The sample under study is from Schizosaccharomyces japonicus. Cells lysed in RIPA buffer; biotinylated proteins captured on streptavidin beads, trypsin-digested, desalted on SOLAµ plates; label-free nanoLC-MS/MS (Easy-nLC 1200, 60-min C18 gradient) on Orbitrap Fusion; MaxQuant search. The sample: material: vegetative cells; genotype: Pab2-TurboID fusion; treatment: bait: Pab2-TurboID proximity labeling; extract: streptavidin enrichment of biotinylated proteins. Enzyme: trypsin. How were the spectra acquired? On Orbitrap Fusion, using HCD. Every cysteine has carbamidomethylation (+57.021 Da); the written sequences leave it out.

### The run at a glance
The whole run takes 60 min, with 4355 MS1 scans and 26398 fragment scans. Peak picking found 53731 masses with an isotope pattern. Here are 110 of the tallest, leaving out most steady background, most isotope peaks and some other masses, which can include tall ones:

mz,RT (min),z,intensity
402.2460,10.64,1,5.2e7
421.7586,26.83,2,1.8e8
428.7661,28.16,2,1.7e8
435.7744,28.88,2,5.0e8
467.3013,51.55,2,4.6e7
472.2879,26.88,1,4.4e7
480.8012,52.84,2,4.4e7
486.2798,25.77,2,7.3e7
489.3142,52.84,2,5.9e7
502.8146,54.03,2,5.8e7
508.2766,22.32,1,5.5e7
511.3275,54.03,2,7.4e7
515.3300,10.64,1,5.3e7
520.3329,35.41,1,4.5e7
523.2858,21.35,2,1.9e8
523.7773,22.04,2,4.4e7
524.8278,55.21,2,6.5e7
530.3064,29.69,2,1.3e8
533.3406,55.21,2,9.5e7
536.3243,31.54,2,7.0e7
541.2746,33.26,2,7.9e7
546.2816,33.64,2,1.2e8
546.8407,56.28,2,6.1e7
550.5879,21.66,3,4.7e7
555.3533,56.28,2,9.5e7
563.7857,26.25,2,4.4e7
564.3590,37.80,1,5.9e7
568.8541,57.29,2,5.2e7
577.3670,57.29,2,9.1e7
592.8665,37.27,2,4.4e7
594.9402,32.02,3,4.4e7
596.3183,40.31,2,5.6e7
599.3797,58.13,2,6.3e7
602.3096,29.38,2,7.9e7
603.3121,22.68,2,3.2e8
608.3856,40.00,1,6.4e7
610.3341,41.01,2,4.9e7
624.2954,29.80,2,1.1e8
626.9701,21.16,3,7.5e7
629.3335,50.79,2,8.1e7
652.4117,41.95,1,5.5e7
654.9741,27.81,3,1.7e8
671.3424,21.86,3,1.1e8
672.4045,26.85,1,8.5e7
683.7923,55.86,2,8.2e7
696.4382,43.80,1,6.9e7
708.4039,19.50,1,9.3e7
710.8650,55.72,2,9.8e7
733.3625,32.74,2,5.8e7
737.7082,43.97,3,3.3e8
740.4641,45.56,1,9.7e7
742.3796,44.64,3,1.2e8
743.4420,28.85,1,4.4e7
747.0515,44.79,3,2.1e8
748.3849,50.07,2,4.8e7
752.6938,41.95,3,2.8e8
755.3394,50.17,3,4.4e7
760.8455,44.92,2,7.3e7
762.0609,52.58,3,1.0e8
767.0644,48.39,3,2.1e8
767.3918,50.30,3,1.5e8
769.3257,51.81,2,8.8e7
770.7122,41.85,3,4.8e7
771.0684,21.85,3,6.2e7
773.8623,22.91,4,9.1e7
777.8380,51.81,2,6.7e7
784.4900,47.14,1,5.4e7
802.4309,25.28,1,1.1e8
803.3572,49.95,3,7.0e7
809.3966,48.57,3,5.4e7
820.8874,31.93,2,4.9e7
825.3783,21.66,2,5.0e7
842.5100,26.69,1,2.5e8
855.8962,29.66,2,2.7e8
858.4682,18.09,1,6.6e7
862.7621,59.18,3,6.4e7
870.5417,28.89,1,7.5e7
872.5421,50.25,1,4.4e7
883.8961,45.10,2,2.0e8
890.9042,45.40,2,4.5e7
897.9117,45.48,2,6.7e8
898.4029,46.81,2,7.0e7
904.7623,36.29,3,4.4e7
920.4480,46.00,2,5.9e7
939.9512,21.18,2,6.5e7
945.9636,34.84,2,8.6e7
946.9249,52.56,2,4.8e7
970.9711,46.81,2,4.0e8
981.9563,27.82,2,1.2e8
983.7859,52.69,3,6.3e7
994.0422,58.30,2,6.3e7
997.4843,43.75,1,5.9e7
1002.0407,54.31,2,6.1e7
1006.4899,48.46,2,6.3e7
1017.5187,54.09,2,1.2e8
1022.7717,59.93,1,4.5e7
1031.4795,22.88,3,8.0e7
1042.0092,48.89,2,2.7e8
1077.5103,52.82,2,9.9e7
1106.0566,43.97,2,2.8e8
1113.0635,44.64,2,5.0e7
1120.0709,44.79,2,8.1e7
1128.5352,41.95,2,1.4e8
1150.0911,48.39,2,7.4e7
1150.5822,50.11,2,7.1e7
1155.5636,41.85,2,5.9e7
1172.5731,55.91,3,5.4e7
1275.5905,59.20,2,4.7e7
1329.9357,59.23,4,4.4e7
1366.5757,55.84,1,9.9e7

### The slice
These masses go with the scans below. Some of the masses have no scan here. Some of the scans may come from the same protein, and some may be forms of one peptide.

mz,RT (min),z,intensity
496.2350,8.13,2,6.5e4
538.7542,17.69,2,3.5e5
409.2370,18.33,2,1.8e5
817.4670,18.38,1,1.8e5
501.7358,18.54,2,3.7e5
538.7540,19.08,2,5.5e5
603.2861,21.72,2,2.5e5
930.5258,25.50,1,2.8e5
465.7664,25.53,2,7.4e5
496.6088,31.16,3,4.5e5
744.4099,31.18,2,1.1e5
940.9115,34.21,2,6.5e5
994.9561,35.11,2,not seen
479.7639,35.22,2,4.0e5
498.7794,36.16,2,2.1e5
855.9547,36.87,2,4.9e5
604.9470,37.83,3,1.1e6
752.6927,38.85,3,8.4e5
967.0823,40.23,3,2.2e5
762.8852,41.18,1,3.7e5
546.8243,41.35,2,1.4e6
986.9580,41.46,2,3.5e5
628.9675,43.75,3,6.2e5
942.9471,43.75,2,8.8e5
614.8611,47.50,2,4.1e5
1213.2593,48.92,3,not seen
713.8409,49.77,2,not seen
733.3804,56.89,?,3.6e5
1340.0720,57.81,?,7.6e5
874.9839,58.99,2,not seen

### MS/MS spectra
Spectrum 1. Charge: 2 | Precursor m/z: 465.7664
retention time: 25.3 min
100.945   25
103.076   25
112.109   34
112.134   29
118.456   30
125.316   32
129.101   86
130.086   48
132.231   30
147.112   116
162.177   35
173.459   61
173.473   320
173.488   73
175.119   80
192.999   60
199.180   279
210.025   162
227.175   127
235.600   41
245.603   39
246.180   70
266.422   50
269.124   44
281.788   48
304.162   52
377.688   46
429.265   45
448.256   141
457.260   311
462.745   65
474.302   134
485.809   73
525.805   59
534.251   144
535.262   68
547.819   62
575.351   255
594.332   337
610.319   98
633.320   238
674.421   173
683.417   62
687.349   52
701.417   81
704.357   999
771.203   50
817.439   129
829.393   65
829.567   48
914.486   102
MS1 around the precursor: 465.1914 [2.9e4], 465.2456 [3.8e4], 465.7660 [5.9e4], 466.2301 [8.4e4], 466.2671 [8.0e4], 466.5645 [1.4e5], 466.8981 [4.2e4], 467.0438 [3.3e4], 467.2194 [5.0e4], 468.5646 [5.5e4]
Interpreted peaks: 175.119 is y1, 304.162 is y2, 534.251 is y4, 633.320 is y5, 704.357 is y6, 817.439 is y7, 227.175 is b2, 199.180 is a2
Candidate: LLAVTEER
Conf.: firm, 99%

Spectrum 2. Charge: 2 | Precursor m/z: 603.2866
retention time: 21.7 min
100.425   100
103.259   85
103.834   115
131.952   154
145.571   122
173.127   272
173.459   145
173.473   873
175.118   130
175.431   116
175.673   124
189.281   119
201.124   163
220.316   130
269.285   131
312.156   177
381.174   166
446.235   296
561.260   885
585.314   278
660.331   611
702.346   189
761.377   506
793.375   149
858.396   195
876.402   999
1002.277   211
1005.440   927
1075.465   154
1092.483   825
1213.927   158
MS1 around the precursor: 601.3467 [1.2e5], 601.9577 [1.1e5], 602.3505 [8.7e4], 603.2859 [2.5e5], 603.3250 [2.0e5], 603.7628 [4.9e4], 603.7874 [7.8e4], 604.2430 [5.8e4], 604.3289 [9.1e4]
Interpreted peaks: 175.118 is y1, 446.235 is y4, 561.260 is y5, 660.331 is y6, 761.377 is y7, 876.402 is y8, 1005.440 is y9, 1092.483 is y10, 201.124 is b2, 858.396 is y8-H2O, 1075.465 is y10-NH3, 312.156 is b3-H2O, 173.127 is a2
Candidate: LSEDTVDEAAR
Conf.: firm, 99%

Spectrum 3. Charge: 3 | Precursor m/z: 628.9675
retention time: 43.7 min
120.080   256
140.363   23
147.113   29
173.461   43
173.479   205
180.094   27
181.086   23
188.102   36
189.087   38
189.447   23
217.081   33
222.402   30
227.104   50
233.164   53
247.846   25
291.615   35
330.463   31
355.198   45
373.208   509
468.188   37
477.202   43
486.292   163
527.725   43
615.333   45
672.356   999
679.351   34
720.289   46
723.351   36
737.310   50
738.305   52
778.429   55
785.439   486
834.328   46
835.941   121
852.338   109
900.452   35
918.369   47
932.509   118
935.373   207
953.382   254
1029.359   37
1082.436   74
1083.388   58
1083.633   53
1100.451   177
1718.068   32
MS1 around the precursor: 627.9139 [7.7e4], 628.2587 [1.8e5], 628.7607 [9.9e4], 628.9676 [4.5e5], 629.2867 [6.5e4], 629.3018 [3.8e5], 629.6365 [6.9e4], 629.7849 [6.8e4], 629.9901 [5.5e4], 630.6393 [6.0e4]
Interpreted peaks: 147.113 is y1, 373.208 is y3, 486.292 is y4, 615.333 is y5, 672.356 is y6, 785.439 is y7, 932.509 is y8, 737.310 is b6, 852.338 is b7, 953.382 is b8, 1100.451 is b9, 355.198 is y3-H2O, 720.289 is b6-NH3, 834.328 is b7-H2O, 935.373 is b8-H2O, 468.188 is b8-H2O++, 1082.436 is b9-H2O, 188.102 is a2, 189.087 is internal TD-CO, 217.081 is internal TD, 227.104 is internal PE, 120.080 is immonium F
Candidate: NTDKDYDTFLGELPEK
Conf.: firm, 99%

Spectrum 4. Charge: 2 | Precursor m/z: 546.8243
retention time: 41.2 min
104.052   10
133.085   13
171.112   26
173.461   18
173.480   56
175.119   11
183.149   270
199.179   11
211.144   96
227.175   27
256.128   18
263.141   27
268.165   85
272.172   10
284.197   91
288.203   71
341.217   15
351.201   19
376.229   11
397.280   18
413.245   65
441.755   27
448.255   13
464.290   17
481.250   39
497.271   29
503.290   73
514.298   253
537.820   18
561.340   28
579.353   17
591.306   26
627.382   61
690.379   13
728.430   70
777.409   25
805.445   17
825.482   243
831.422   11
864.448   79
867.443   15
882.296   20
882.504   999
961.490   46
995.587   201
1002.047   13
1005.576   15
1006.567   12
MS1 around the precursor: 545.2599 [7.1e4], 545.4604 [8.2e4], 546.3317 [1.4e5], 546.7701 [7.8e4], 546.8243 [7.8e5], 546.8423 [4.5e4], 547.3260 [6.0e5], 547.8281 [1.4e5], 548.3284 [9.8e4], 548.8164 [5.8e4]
Interpreted peaks: 175.119 is y1, 288.203 is y2, 514.298 is y4, 627.382 is y5, 728.430 is y6, 825.482 is y7, 413.245 is y7++, 882.504 is y8, 441.755 is y8++, 995.587 is y9, 211.144 is b2, 268.165 is b3, 579.353 is b6, 805.445 is b8, 497.271 is y4-NH3, 448.255 is b5-H2O, 561.340 is b6-H2O, 183.149 is a2, 537.820 is p-H2O++, 171.112 is internal LG, 256.128 is internal GPT
Candidate: PLGPTLPEIR
Conf.: firm, 99%

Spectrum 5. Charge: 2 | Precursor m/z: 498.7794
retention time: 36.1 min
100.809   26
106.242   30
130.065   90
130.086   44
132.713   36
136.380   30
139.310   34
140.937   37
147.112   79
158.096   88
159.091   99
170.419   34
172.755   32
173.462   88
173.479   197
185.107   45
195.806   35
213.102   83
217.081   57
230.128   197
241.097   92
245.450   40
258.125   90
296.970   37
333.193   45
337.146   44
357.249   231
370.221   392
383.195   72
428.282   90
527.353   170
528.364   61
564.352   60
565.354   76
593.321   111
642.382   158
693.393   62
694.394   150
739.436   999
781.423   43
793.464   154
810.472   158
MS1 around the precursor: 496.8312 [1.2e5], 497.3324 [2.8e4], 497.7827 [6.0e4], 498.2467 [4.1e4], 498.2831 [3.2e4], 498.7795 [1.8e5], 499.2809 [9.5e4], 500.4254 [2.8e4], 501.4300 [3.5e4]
Interpreted peaks: 147.112 is y1, 357.249 is y3, 428.282 is y4, 527.353 is y5, 642.382 is y6, 739.436 is y7, 370.221 is y7++, 810.472 is y8, 258.125 is b2, 130.086 is y1-NH3, 230.128 is a2, 383.195 is internal APDV, 159.091 is immonium W
Candidate: WAPDVAPIK
Conf.: firm, 99%

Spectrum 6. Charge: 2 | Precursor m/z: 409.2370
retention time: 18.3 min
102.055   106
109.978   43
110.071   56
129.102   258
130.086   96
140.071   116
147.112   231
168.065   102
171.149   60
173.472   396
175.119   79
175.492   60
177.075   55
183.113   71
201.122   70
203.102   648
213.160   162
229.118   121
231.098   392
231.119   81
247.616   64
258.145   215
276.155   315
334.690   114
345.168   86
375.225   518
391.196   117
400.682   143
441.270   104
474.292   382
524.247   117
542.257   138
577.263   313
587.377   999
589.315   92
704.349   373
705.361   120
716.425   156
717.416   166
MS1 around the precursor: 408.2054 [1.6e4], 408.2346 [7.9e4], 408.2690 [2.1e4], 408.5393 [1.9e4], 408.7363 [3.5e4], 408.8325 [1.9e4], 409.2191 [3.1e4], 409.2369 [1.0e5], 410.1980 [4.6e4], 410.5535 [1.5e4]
Interpreted peaks: 147.112 is y1, 276.155 is y2, 375.225 is y3, 474.292 is y4, 587.377 is y5, 716.425 is y6, 231.098 is b2, 129.102 is y1-H2O, 130.086 is y1-NH3, 258.145 is y2-H2O, 203.102 is a2, 201.122 is internal VE-CO, 213.160 is internal IV, 229.118 is internal VE, 441.270 is internal EIVV, 102.055 is immonium E
Candidate: TEIVVEK
Conf.: firm, 99%

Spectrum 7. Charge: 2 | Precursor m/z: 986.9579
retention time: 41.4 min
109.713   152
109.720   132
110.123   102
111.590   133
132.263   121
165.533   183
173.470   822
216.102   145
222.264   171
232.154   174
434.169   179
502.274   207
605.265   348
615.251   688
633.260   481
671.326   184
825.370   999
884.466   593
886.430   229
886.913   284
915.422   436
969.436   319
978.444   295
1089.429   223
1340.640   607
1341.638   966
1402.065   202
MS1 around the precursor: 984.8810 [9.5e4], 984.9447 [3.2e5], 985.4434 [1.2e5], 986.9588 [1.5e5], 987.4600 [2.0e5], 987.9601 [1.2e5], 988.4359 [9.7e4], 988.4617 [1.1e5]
Interpreted peaks: 502.274 is y5, 884.466 is y8, 1340.640 is y13, 886.430 is y18++, 633.260 is b8, 1089.429 is b13, 671.326 is y6-NH3, 615.251 is b8-H2O, 605.265 is a8, 978.444 is p-NH3++, 1341.638 is y13 13C
Candidate: SGGPGGGYPGGNMPVWAQGAR
Conf.: tentative, 60%

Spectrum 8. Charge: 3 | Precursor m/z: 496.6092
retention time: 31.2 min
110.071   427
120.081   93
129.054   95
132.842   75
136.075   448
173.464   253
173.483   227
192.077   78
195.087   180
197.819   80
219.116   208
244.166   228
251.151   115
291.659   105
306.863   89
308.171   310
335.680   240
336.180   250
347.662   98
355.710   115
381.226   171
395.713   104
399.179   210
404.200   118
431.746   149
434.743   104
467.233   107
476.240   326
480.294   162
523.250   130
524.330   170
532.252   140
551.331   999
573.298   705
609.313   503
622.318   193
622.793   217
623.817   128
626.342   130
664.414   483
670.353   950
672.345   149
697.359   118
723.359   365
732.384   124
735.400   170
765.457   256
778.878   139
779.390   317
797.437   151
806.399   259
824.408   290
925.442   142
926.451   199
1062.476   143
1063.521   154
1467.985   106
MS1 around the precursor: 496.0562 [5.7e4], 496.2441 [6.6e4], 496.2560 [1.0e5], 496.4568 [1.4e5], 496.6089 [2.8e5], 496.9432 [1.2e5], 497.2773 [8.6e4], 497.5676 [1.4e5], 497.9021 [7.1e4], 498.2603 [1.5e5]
Interpreted peaks: 244.166 is y2, 381.226 is y3, 480.294 is y4, 551.331 is y5, 664.414 is y6, 765.457 is y7, 195.087 is b2, 399.179 is b4, 609.313 is b6, 723.359 is b7, 824.408 is b8, 431.746 is y8-NH3++, 806.399 is b8-H2O, 308.171 is internal AVH, 110.071 is immonium H, 120.081 is immonium F
Candidate: GHFGPINTIAVHPK
Conf.: firm, 99%

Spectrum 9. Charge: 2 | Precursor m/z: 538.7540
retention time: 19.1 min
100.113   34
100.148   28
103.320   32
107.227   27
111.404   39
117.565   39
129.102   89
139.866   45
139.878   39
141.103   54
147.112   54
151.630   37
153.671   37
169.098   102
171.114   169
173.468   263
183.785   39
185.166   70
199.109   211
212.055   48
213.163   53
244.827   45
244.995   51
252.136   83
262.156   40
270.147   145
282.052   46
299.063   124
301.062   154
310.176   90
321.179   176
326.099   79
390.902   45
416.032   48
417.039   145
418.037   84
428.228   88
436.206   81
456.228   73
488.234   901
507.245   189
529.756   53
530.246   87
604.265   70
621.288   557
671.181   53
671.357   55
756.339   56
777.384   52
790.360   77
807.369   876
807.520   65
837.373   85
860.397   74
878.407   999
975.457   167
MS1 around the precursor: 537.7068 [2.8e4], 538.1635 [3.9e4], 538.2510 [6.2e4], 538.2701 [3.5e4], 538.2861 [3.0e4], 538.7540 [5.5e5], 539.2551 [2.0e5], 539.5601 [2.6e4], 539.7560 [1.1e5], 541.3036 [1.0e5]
Interpreted peaks: 147.112 is y1, 321.179 is y3, 436.206 is y4, 507.245 is y5, 621.288 is y6, 807.369 is y7, 878.407 is y8, 975.457 is y9, 488.234 is y9++, 199.109 is b2, 270.147 is b3, 456.228 is b4, 756.339 is b7, 129.102 is y1-H2O, 604.265 is y6-NH3, 860.397 is y8-H2O, 252.136 is b3-H2O, 171.114 is a2, 529.756 is p-H2O++, 530.246 is p-NH3++, 141.103 is internal PA-CO, 169.098 is internal PA
Candidate: TPAWNADSSK
Conf.: firm, 99%

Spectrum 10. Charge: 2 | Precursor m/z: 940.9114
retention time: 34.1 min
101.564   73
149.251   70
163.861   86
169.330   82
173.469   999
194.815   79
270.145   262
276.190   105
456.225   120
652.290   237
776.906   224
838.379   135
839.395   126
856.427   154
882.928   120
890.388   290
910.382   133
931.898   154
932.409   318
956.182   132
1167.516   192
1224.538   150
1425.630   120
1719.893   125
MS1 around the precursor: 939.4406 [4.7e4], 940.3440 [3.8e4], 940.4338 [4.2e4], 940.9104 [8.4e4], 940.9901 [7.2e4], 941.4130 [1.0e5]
Interpreted peaks: 652.290 is y6, 838.379 is y7, 1167.516 is y11, 1224.538 is y12, 890.388 is y17++, 270.145 is b3, 456.225 is b4, 931.898 is p-H2O++, 932.409 is p-NH3++
Candidate: TPAWNSGGSNAWSTDSSR
Conf.: good, 90%

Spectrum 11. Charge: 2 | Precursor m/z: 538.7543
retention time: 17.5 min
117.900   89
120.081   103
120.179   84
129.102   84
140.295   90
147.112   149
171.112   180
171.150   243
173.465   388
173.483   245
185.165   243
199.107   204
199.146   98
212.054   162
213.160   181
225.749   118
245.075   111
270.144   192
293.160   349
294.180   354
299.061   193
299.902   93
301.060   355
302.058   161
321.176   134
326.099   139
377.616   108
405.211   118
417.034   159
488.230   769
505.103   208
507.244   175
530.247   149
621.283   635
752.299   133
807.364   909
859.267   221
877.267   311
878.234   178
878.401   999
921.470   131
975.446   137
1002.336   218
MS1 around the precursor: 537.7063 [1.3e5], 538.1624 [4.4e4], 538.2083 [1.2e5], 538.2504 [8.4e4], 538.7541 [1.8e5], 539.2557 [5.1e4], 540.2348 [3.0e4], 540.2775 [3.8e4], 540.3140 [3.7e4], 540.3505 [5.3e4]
Same precursor as scan 9, but 2 min earlier. Shared peaks include scan 9's y1, y3, y5, y6, y7, y8, y9 and y9++.
Interpreted peaks: 147.112 is y1, 321.176 is y3, 507.244 is y5, 621.283 is y6, 807.364 is y7, 878.401 is y8, 975.446 is y9, 488.230 is y9++, 199.107 is b2, 270.144 is b3, 129.102 is y1-H2O, 171.112 is a2, 530.247 is p-NH3++
Candidate: TPAWNADSSK
Conf.: firm, 99%

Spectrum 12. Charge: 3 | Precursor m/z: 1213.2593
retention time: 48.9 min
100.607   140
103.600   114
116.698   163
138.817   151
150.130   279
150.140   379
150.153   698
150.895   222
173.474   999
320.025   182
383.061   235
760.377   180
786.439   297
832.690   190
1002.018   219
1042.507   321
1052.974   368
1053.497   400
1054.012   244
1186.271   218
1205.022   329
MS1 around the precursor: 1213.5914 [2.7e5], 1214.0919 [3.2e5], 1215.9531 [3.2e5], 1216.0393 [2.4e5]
Interpreted peaks: nothing assigned
Candidate: no reliable match

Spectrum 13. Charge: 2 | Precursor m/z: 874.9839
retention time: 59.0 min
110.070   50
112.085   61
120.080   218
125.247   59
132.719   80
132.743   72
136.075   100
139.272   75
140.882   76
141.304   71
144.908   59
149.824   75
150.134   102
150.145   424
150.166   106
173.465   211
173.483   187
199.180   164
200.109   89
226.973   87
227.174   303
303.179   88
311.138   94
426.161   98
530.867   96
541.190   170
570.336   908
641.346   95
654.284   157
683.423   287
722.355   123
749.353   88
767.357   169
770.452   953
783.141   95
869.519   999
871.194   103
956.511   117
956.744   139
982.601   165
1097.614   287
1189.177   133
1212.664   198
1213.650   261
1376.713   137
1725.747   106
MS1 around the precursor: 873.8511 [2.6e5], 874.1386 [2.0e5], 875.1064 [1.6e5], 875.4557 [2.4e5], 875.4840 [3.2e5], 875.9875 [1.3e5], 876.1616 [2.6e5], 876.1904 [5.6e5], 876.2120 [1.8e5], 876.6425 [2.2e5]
Interpreted peaks: 303.179 is y2, 570.336 is y5, 683.423 is y6, 770.452 is y7, 869.519 is y8, 982.601 is y9, 1097.614 is y10, 1212.664 is y11, 227.174 is b2, 767.357 is b6, 749.353 is b6-H2O, 199.180 is a2, 311.138 is internal FY, 541.190 is internal FYDD, 120.080 is immonium F, 136.075 is immonium Y
Candidate: ILFYDDIVSLPAVQR
Conf.: firm, 99%

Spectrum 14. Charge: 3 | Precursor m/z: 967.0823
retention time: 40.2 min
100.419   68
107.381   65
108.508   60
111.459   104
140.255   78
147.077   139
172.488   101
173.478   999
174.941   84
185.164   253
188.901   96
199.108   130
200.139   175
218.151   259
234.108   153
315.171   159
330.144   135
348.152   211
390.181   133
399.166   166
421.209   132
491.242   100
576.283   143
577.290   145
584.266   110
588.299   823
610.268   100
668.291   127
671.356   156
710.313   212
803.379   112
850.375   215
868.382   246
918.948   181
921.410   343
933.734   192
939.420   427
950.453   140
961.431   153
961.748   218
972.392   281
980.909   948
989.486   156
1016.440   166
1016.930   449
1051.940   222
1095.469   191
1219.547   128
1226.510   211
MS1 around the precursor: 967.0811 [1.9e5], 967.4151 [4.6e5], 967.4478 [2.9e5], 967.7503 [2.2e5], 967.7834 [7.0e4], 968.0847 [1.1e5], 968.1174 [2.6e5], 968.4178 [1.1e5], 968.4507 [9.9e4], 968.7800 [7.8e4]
Interpreted peaks: 218.151 is y2, 491.242 is y5, 588.299 is y6, 989.486 is y10, 1219.547 is y12, 610.268 is y12++, 980.909 is y18++, 1016.440 is y19++, 1051.940 is y20++, 1095.469 is y21++, 199.108 is b2, 710.313 is b7, 868.382 is b9, 939.420 is b10, 200.139 is y2-H2O, 315.171 is y3-H2O, 972.392 is y18-NH3++, 850.375 is b9-H2O, 921.410 is b10-H2O, 330.144 is internal PSY-H2O, 348.152 is internal PSY, 399.166 is internal PWD
Candidate: TPSYGGFSAAPWDNNDDDDASKPSADAK
Conf.: good, 90%

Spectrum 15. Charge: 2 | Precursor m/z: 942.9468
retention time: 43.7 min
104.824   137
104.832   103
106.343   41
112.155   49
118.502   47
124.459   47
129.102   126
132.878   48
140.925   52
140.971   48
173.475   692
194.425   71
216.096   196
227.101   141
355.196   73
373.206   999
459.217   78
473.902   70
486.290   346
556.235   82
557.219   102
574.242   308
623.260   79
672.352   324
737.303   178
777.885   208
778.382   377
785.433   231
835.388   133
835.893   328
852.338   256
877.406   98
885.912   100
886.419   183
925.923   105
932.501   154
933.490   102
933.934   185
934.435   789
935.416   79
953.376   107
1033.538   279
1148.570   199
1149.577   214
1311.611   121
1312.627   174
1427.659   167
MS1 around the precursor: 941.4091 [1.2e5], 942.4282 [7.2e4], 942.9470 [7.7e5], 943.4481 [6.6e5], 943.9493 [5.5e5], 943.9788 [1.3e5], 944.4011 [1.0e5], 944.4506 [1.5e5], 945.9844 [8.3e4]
The same neutral mass as scan 3, in a different charge state and at about the same time. The peaks in common include scan 3's b6, b7, b8, y3, y4, y6, y7 and y8.
Interpreted peaks: 373.206 is y3, 486.290 is y4, 672.352 is y6, 785.433 is y7, 932.501 is y8, 1033.538 is y9, 1148.570 is y10, 777.885 is y13++, 835.388 is y14++, 885.912 is y15++, 216.096 is b2, 459.217 is b4, 574.242 is b5, 737.303 is b6, 852.338 is b7, 953.376 is b8, 129.102 is y1-H2O, 355.196 is y3-H2O, 877.406 is y15-NH3++, 556.235 is b5-H2O, 557.219 is b5-NH3, 933.934 is p-H2O++, 934.435 is p-NH3++, 227.101 is internal PE, 778.382 is y13++ 13C, 886.419 is y15++ 13C, 1149.577 is y10 13C
Candidate: NTDKDYDTFLGELPEK
Conf.: firm, 99%

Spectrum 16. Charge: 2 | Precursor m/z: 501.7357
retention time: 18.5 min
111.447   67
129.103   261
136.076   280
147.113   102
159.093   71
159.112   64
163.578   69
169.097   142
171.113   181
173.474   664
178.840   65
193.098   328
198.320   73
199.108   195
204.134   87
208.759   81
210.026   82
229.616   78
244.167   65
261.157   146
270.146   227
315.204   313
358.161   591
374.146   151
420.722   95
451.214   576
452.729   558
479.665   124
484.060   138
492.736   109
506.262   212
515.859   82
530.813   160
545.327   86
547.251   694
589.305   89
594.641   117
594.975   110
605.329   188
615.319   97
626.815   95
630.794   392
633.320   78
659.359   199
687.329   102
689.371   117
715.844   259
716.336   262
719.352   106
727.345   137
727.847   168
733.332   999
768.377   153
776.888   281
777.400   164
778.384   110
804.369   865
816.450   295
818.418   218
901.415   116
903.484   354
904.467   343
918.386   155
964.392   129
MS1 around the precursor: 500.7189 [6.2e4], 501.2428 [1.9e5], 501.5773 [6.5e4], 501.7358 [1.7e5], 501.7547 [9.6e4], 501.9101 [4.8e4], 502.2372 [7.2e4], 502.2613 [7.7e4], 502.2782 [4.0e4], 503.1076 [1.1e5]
Interpreted peaks: 147.113 is y1, 204.134 is y2, 261.157 is y3, 547.251 is y6, 733.332 is y7, 804.369 is y8, 901.415 is y9, 451.214 is y9++, 199.108 is b2, 270.146 is b3, 129.103 is y1-H2O, 358.161 is y7-H2O++, 171.113 is a2, 492.736 is p-H2O++, 159.093 is immonium W
Candidate: TPAWGNDGGK
Conf.: firm, 99%

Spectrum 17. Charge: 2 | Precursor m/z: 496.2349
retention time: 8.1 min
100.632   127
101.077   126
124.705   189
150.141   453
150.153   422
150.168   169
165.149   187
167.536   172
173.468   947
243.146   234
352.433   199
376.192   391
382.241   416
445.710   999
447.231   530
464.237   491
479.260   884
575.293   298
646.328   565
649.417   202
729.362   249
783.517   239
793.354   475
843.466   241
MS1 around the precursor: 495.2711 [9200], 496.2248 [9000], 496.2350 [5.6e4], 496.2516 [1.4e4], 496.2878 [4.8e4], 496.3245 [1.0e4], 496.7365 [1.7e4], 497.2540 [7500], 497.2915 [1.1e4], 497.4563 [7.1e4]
Interpreted peaks: 376.192 is y4, 447.231 is y5, 575.293 is y6, 646.328 is y7, 793.354 is y8, 445.710 is y9++, 729.362 is y8-CH4SO, 464.237 is p-CH4SO++
Candidate: TPM[Oxidation]AQAGGSR
Conf.: firm, 99%

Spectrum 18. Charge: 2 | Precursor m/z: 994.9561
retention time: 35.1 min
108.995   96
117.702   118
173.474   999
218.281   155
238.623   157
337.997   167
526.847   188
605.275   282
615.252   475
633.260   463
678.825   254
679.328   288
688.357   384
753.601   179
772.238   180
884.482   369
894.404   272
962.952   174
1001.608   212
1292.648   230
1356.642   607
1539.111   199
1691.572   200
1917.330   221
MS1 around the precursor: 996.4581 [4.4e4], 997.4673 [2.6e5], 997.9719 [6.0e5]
Interpreted peaks: 688.357 is y6, 884.482 is y8, 1356.642 is y13, 678.825 is y13++, 894.404 is y18++, 633.260 is b8, 1292.648 is y13-CH4SO, 615.252 is b8-H2O, 962.952 is p-CH4SO++, 679.328 is y13++ 13C
Candidate: SGGPGGGYPGGNM[Oxidation]PVWAQGAR
Conf.: tentative, 60%

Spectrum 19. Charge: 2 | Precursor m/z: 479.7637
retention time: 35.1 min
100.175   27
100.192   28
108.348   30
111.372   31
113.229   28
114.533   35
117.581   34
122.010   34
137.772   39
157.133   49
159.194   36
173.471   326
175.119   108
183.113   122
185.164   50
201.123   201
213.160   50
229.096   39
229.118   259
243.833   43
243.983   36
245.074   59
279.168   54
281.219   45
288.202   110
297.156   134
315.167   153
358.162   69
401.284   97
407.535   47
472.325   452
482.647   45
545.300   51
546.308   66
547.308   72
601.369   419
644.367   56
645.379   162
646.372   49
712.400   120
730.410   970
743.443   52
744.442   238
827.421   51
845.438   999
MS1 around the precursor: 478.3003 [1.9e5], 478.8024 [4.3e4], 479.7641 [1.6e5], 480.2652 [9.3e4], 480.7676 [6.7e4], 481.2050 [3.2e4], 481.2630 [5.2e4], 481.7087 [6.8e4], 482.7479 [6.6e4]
Interpreted peaks: 175.119 is y1, 288.202 is y2, 401.284 is y3, 472.325 is y4, 601.369 is y5, 730.410 is y6, 845.438 is y7, 229.118 is b2, 358.162 is b3, 712.400 is y6-H2O, 827.421 is y7-H2O, 201.123 is a2
Candidate: LDEEALLR
Conf.: firm, 99%

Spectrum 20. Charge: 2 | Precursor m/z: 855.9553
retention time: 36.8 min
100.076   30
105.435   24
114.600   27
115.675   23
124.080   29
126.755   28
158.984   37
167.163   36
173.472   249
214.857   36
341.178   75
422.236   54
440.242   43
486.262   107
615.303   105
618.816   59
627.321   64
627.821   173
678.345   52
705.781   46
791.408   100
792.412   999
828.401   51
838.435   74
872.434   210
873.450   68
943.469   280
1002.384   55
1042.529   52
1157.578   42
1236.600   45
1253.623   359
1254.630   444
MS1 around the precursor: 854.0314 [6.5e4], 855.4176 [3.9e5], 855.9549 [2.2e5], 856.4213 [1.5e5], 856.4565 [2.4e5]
Interpreted peaks: 486.262 is y4, 615.303 is y5, 872.434 is y8, 943.469 is y9, 1042.529 is y10, 1253.623 is y12, 627.321 is y12++, 1236.600 is y12-NH3, 618.816 is y12-NH3++, 440.242 is b5-H2O, 1254.630 is y12 13C
Candidate: LGVSTPNVAGTVEPVDR
Conf.: good, 90%

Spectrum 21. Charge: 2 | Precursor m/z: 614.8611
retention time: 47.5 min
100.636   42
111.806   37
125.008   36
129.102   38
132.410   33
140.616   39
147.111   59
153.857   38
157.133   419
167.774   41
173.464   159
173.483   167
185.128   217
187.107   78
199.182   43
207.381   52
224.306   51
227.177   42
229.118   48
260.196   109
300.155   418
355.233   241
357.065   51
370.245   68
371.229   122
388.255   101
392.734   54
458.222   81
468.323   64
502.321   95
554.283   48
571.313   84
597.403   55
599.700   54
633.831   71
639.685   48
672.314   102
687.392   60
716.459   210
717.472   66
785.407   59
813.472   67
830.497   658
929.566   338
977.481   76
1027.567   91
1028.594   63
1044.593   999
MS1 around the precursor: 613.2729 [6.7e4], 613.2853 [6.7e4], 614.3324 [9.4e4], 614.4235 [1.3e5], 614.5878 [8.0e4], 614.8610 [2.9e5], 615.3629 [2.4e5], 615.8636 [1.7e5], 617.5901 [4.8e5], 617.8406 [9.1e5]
Interpreted peaks: 147.111 is y1, 260.196 is y2, 502.321 is y4, 716.459 is y6, 830.497 is y7, 929.566 is y8, 1044.593 is y9, 185.128 is b2, 300.155 is b3, 129.102 is y1-H2O, 597.403 is y5-H2O, 813.472 is y7-NH3, 1027.567 is y9-NH3, 157.133 is a2, 227.177 is internal II, 229.118 is internal LD, 458.222 is internal NTLE
Candidate: ALDVNTLEIIK
Conf.: firm, 99%

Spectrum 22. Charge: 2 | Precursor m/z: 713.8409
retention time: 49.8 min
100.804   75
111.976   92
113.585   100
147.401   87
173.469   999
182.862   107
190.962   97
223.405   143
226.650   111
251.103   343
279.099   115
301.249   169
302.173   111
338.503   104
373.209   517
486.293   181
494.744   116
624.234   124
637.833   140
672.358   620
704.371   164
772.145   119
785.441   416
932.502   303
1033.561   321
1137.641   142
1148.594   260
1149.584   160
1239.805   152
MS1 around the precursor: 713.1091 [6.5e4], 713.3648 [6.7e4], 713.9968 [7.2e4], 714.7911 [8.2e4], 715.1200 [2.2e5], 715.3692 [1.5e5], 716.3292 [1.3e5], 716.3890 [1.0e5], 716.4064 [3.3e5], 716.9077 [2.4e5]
Against scan 15, this peptide measures about 458.21 Da lighter. Shared peaks include scan 15's y3, y4, y6, y7, y8, y9 and y10. Moved by the same mass: that scan's b6 to 279.099 (b2 here).
Interpreted peaks: 373.209 is y3, 486.293 is y4, 672.358 is y6, 785.441 is y7, 932.502 is y8, 1033.561 is y9, 1148.594 is y10, 279.099 is b2, 624.234 is b5-H2O, 251.103 is a2
Candidate: DYDTFLGELPEK
Conf.: firm, 99%

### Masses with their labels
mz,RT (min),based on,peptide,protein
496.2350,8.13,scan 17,TPM[Oxidation]AQAGGSR,spt5
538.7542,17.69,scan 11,TPAWNADSSK,spt5
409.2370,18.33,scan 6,TEIVVEK,adf1
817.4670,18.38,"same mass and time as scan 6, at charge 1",TEIVVEK,adf1
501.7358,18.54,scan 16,TPAWGNDGGK,spt5
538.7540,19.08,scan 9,TPAWNADSSK,spt5
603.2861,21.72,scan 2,LSEDTVDEAAR,tif313
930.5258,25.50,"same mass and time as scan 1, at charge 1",LLAVTEER,sum1
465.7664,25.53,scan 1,LLAVTEER,sum1
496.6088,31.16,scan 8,GHFGPINTIAVHPK,sum1
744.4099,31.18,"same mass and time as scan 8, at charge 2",GHFGPINTIAVHPK,sum1
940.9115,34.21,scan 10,TPAWNSGGSNAWSTDSSR,spt5
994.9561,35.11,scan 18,SGGPGGGYPGGNM[Oxidation]PVWAQGAR (uncertain),"spt5, if the peptide is right"
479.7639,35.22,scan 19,LDEEALLR,tif313
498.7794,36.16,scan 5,WAPDVAPIK,adf1
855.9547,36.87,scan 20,LGVSTPNVAGTVEPVDR,puf4
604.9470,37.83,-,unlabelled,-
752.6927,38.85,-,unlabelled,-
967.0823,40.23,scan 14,TPSYGGFSAAPWDNNDDDDASKPSADAK,spt5
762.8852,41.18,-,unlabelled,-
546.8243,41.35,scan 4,PLGPTLPEIR,puf4
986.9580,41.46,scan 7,SGGPGGGYPGGNMPVWAQGAR (uncertain),"spt5, if the peptide is right"
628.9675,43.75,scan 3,NTDKDYDTFLGELPEK,adf1
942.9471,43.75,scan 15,NTDKDYDTFLGELPEK,adf1
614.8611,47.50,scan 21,ALDVNTLEIIK,sum1
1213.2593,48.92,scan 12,unlabelled,-
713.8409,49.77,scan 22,DYDTFLGELPEK,adf1
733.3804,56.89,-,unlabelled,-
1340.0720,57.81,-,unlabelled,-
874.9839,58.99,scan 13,ILFYDDIVSLPAVQR,tif313

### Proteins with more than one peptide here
- Scans 1, 8 and 21: 3 peptides of Eukaryotic translation initiation factor 3 subunit I (sum1, B6K1Q3). These scans cover residues 108-115, 217-227 and 286-299 of its 328 residues.
- Scans 2, 13 and 19: 3 peptides of Eukaryotic translation initiation factor 3 subunit M (tif313, B6K815). These scans cover residues 234-244, 256-270 and 306-313 of its 432 residues.
- Scans 3, 5, 6, 15 and 22: 4 peptides of Cofilin (adf1, B6K344). These scans cover residues 37-43, 45-60 and 86-94 of its 137 residues.
- Scans 4 and 20: 2 peptides of RNA-binding protein (puf4, B6K1X6). These scans cover residues 34-43 and 57-73 of its 532 residues.
- Scans 9, 10, 11, 14, 16 and 17: 5 peptides of Transcription elongation factor SPT5 (spt5, B6JZQ2). These scans cover residues 763-772, 827-854, 875-884 and 895-922 of its 951 residues. Scans 7 and 18 may belong here too.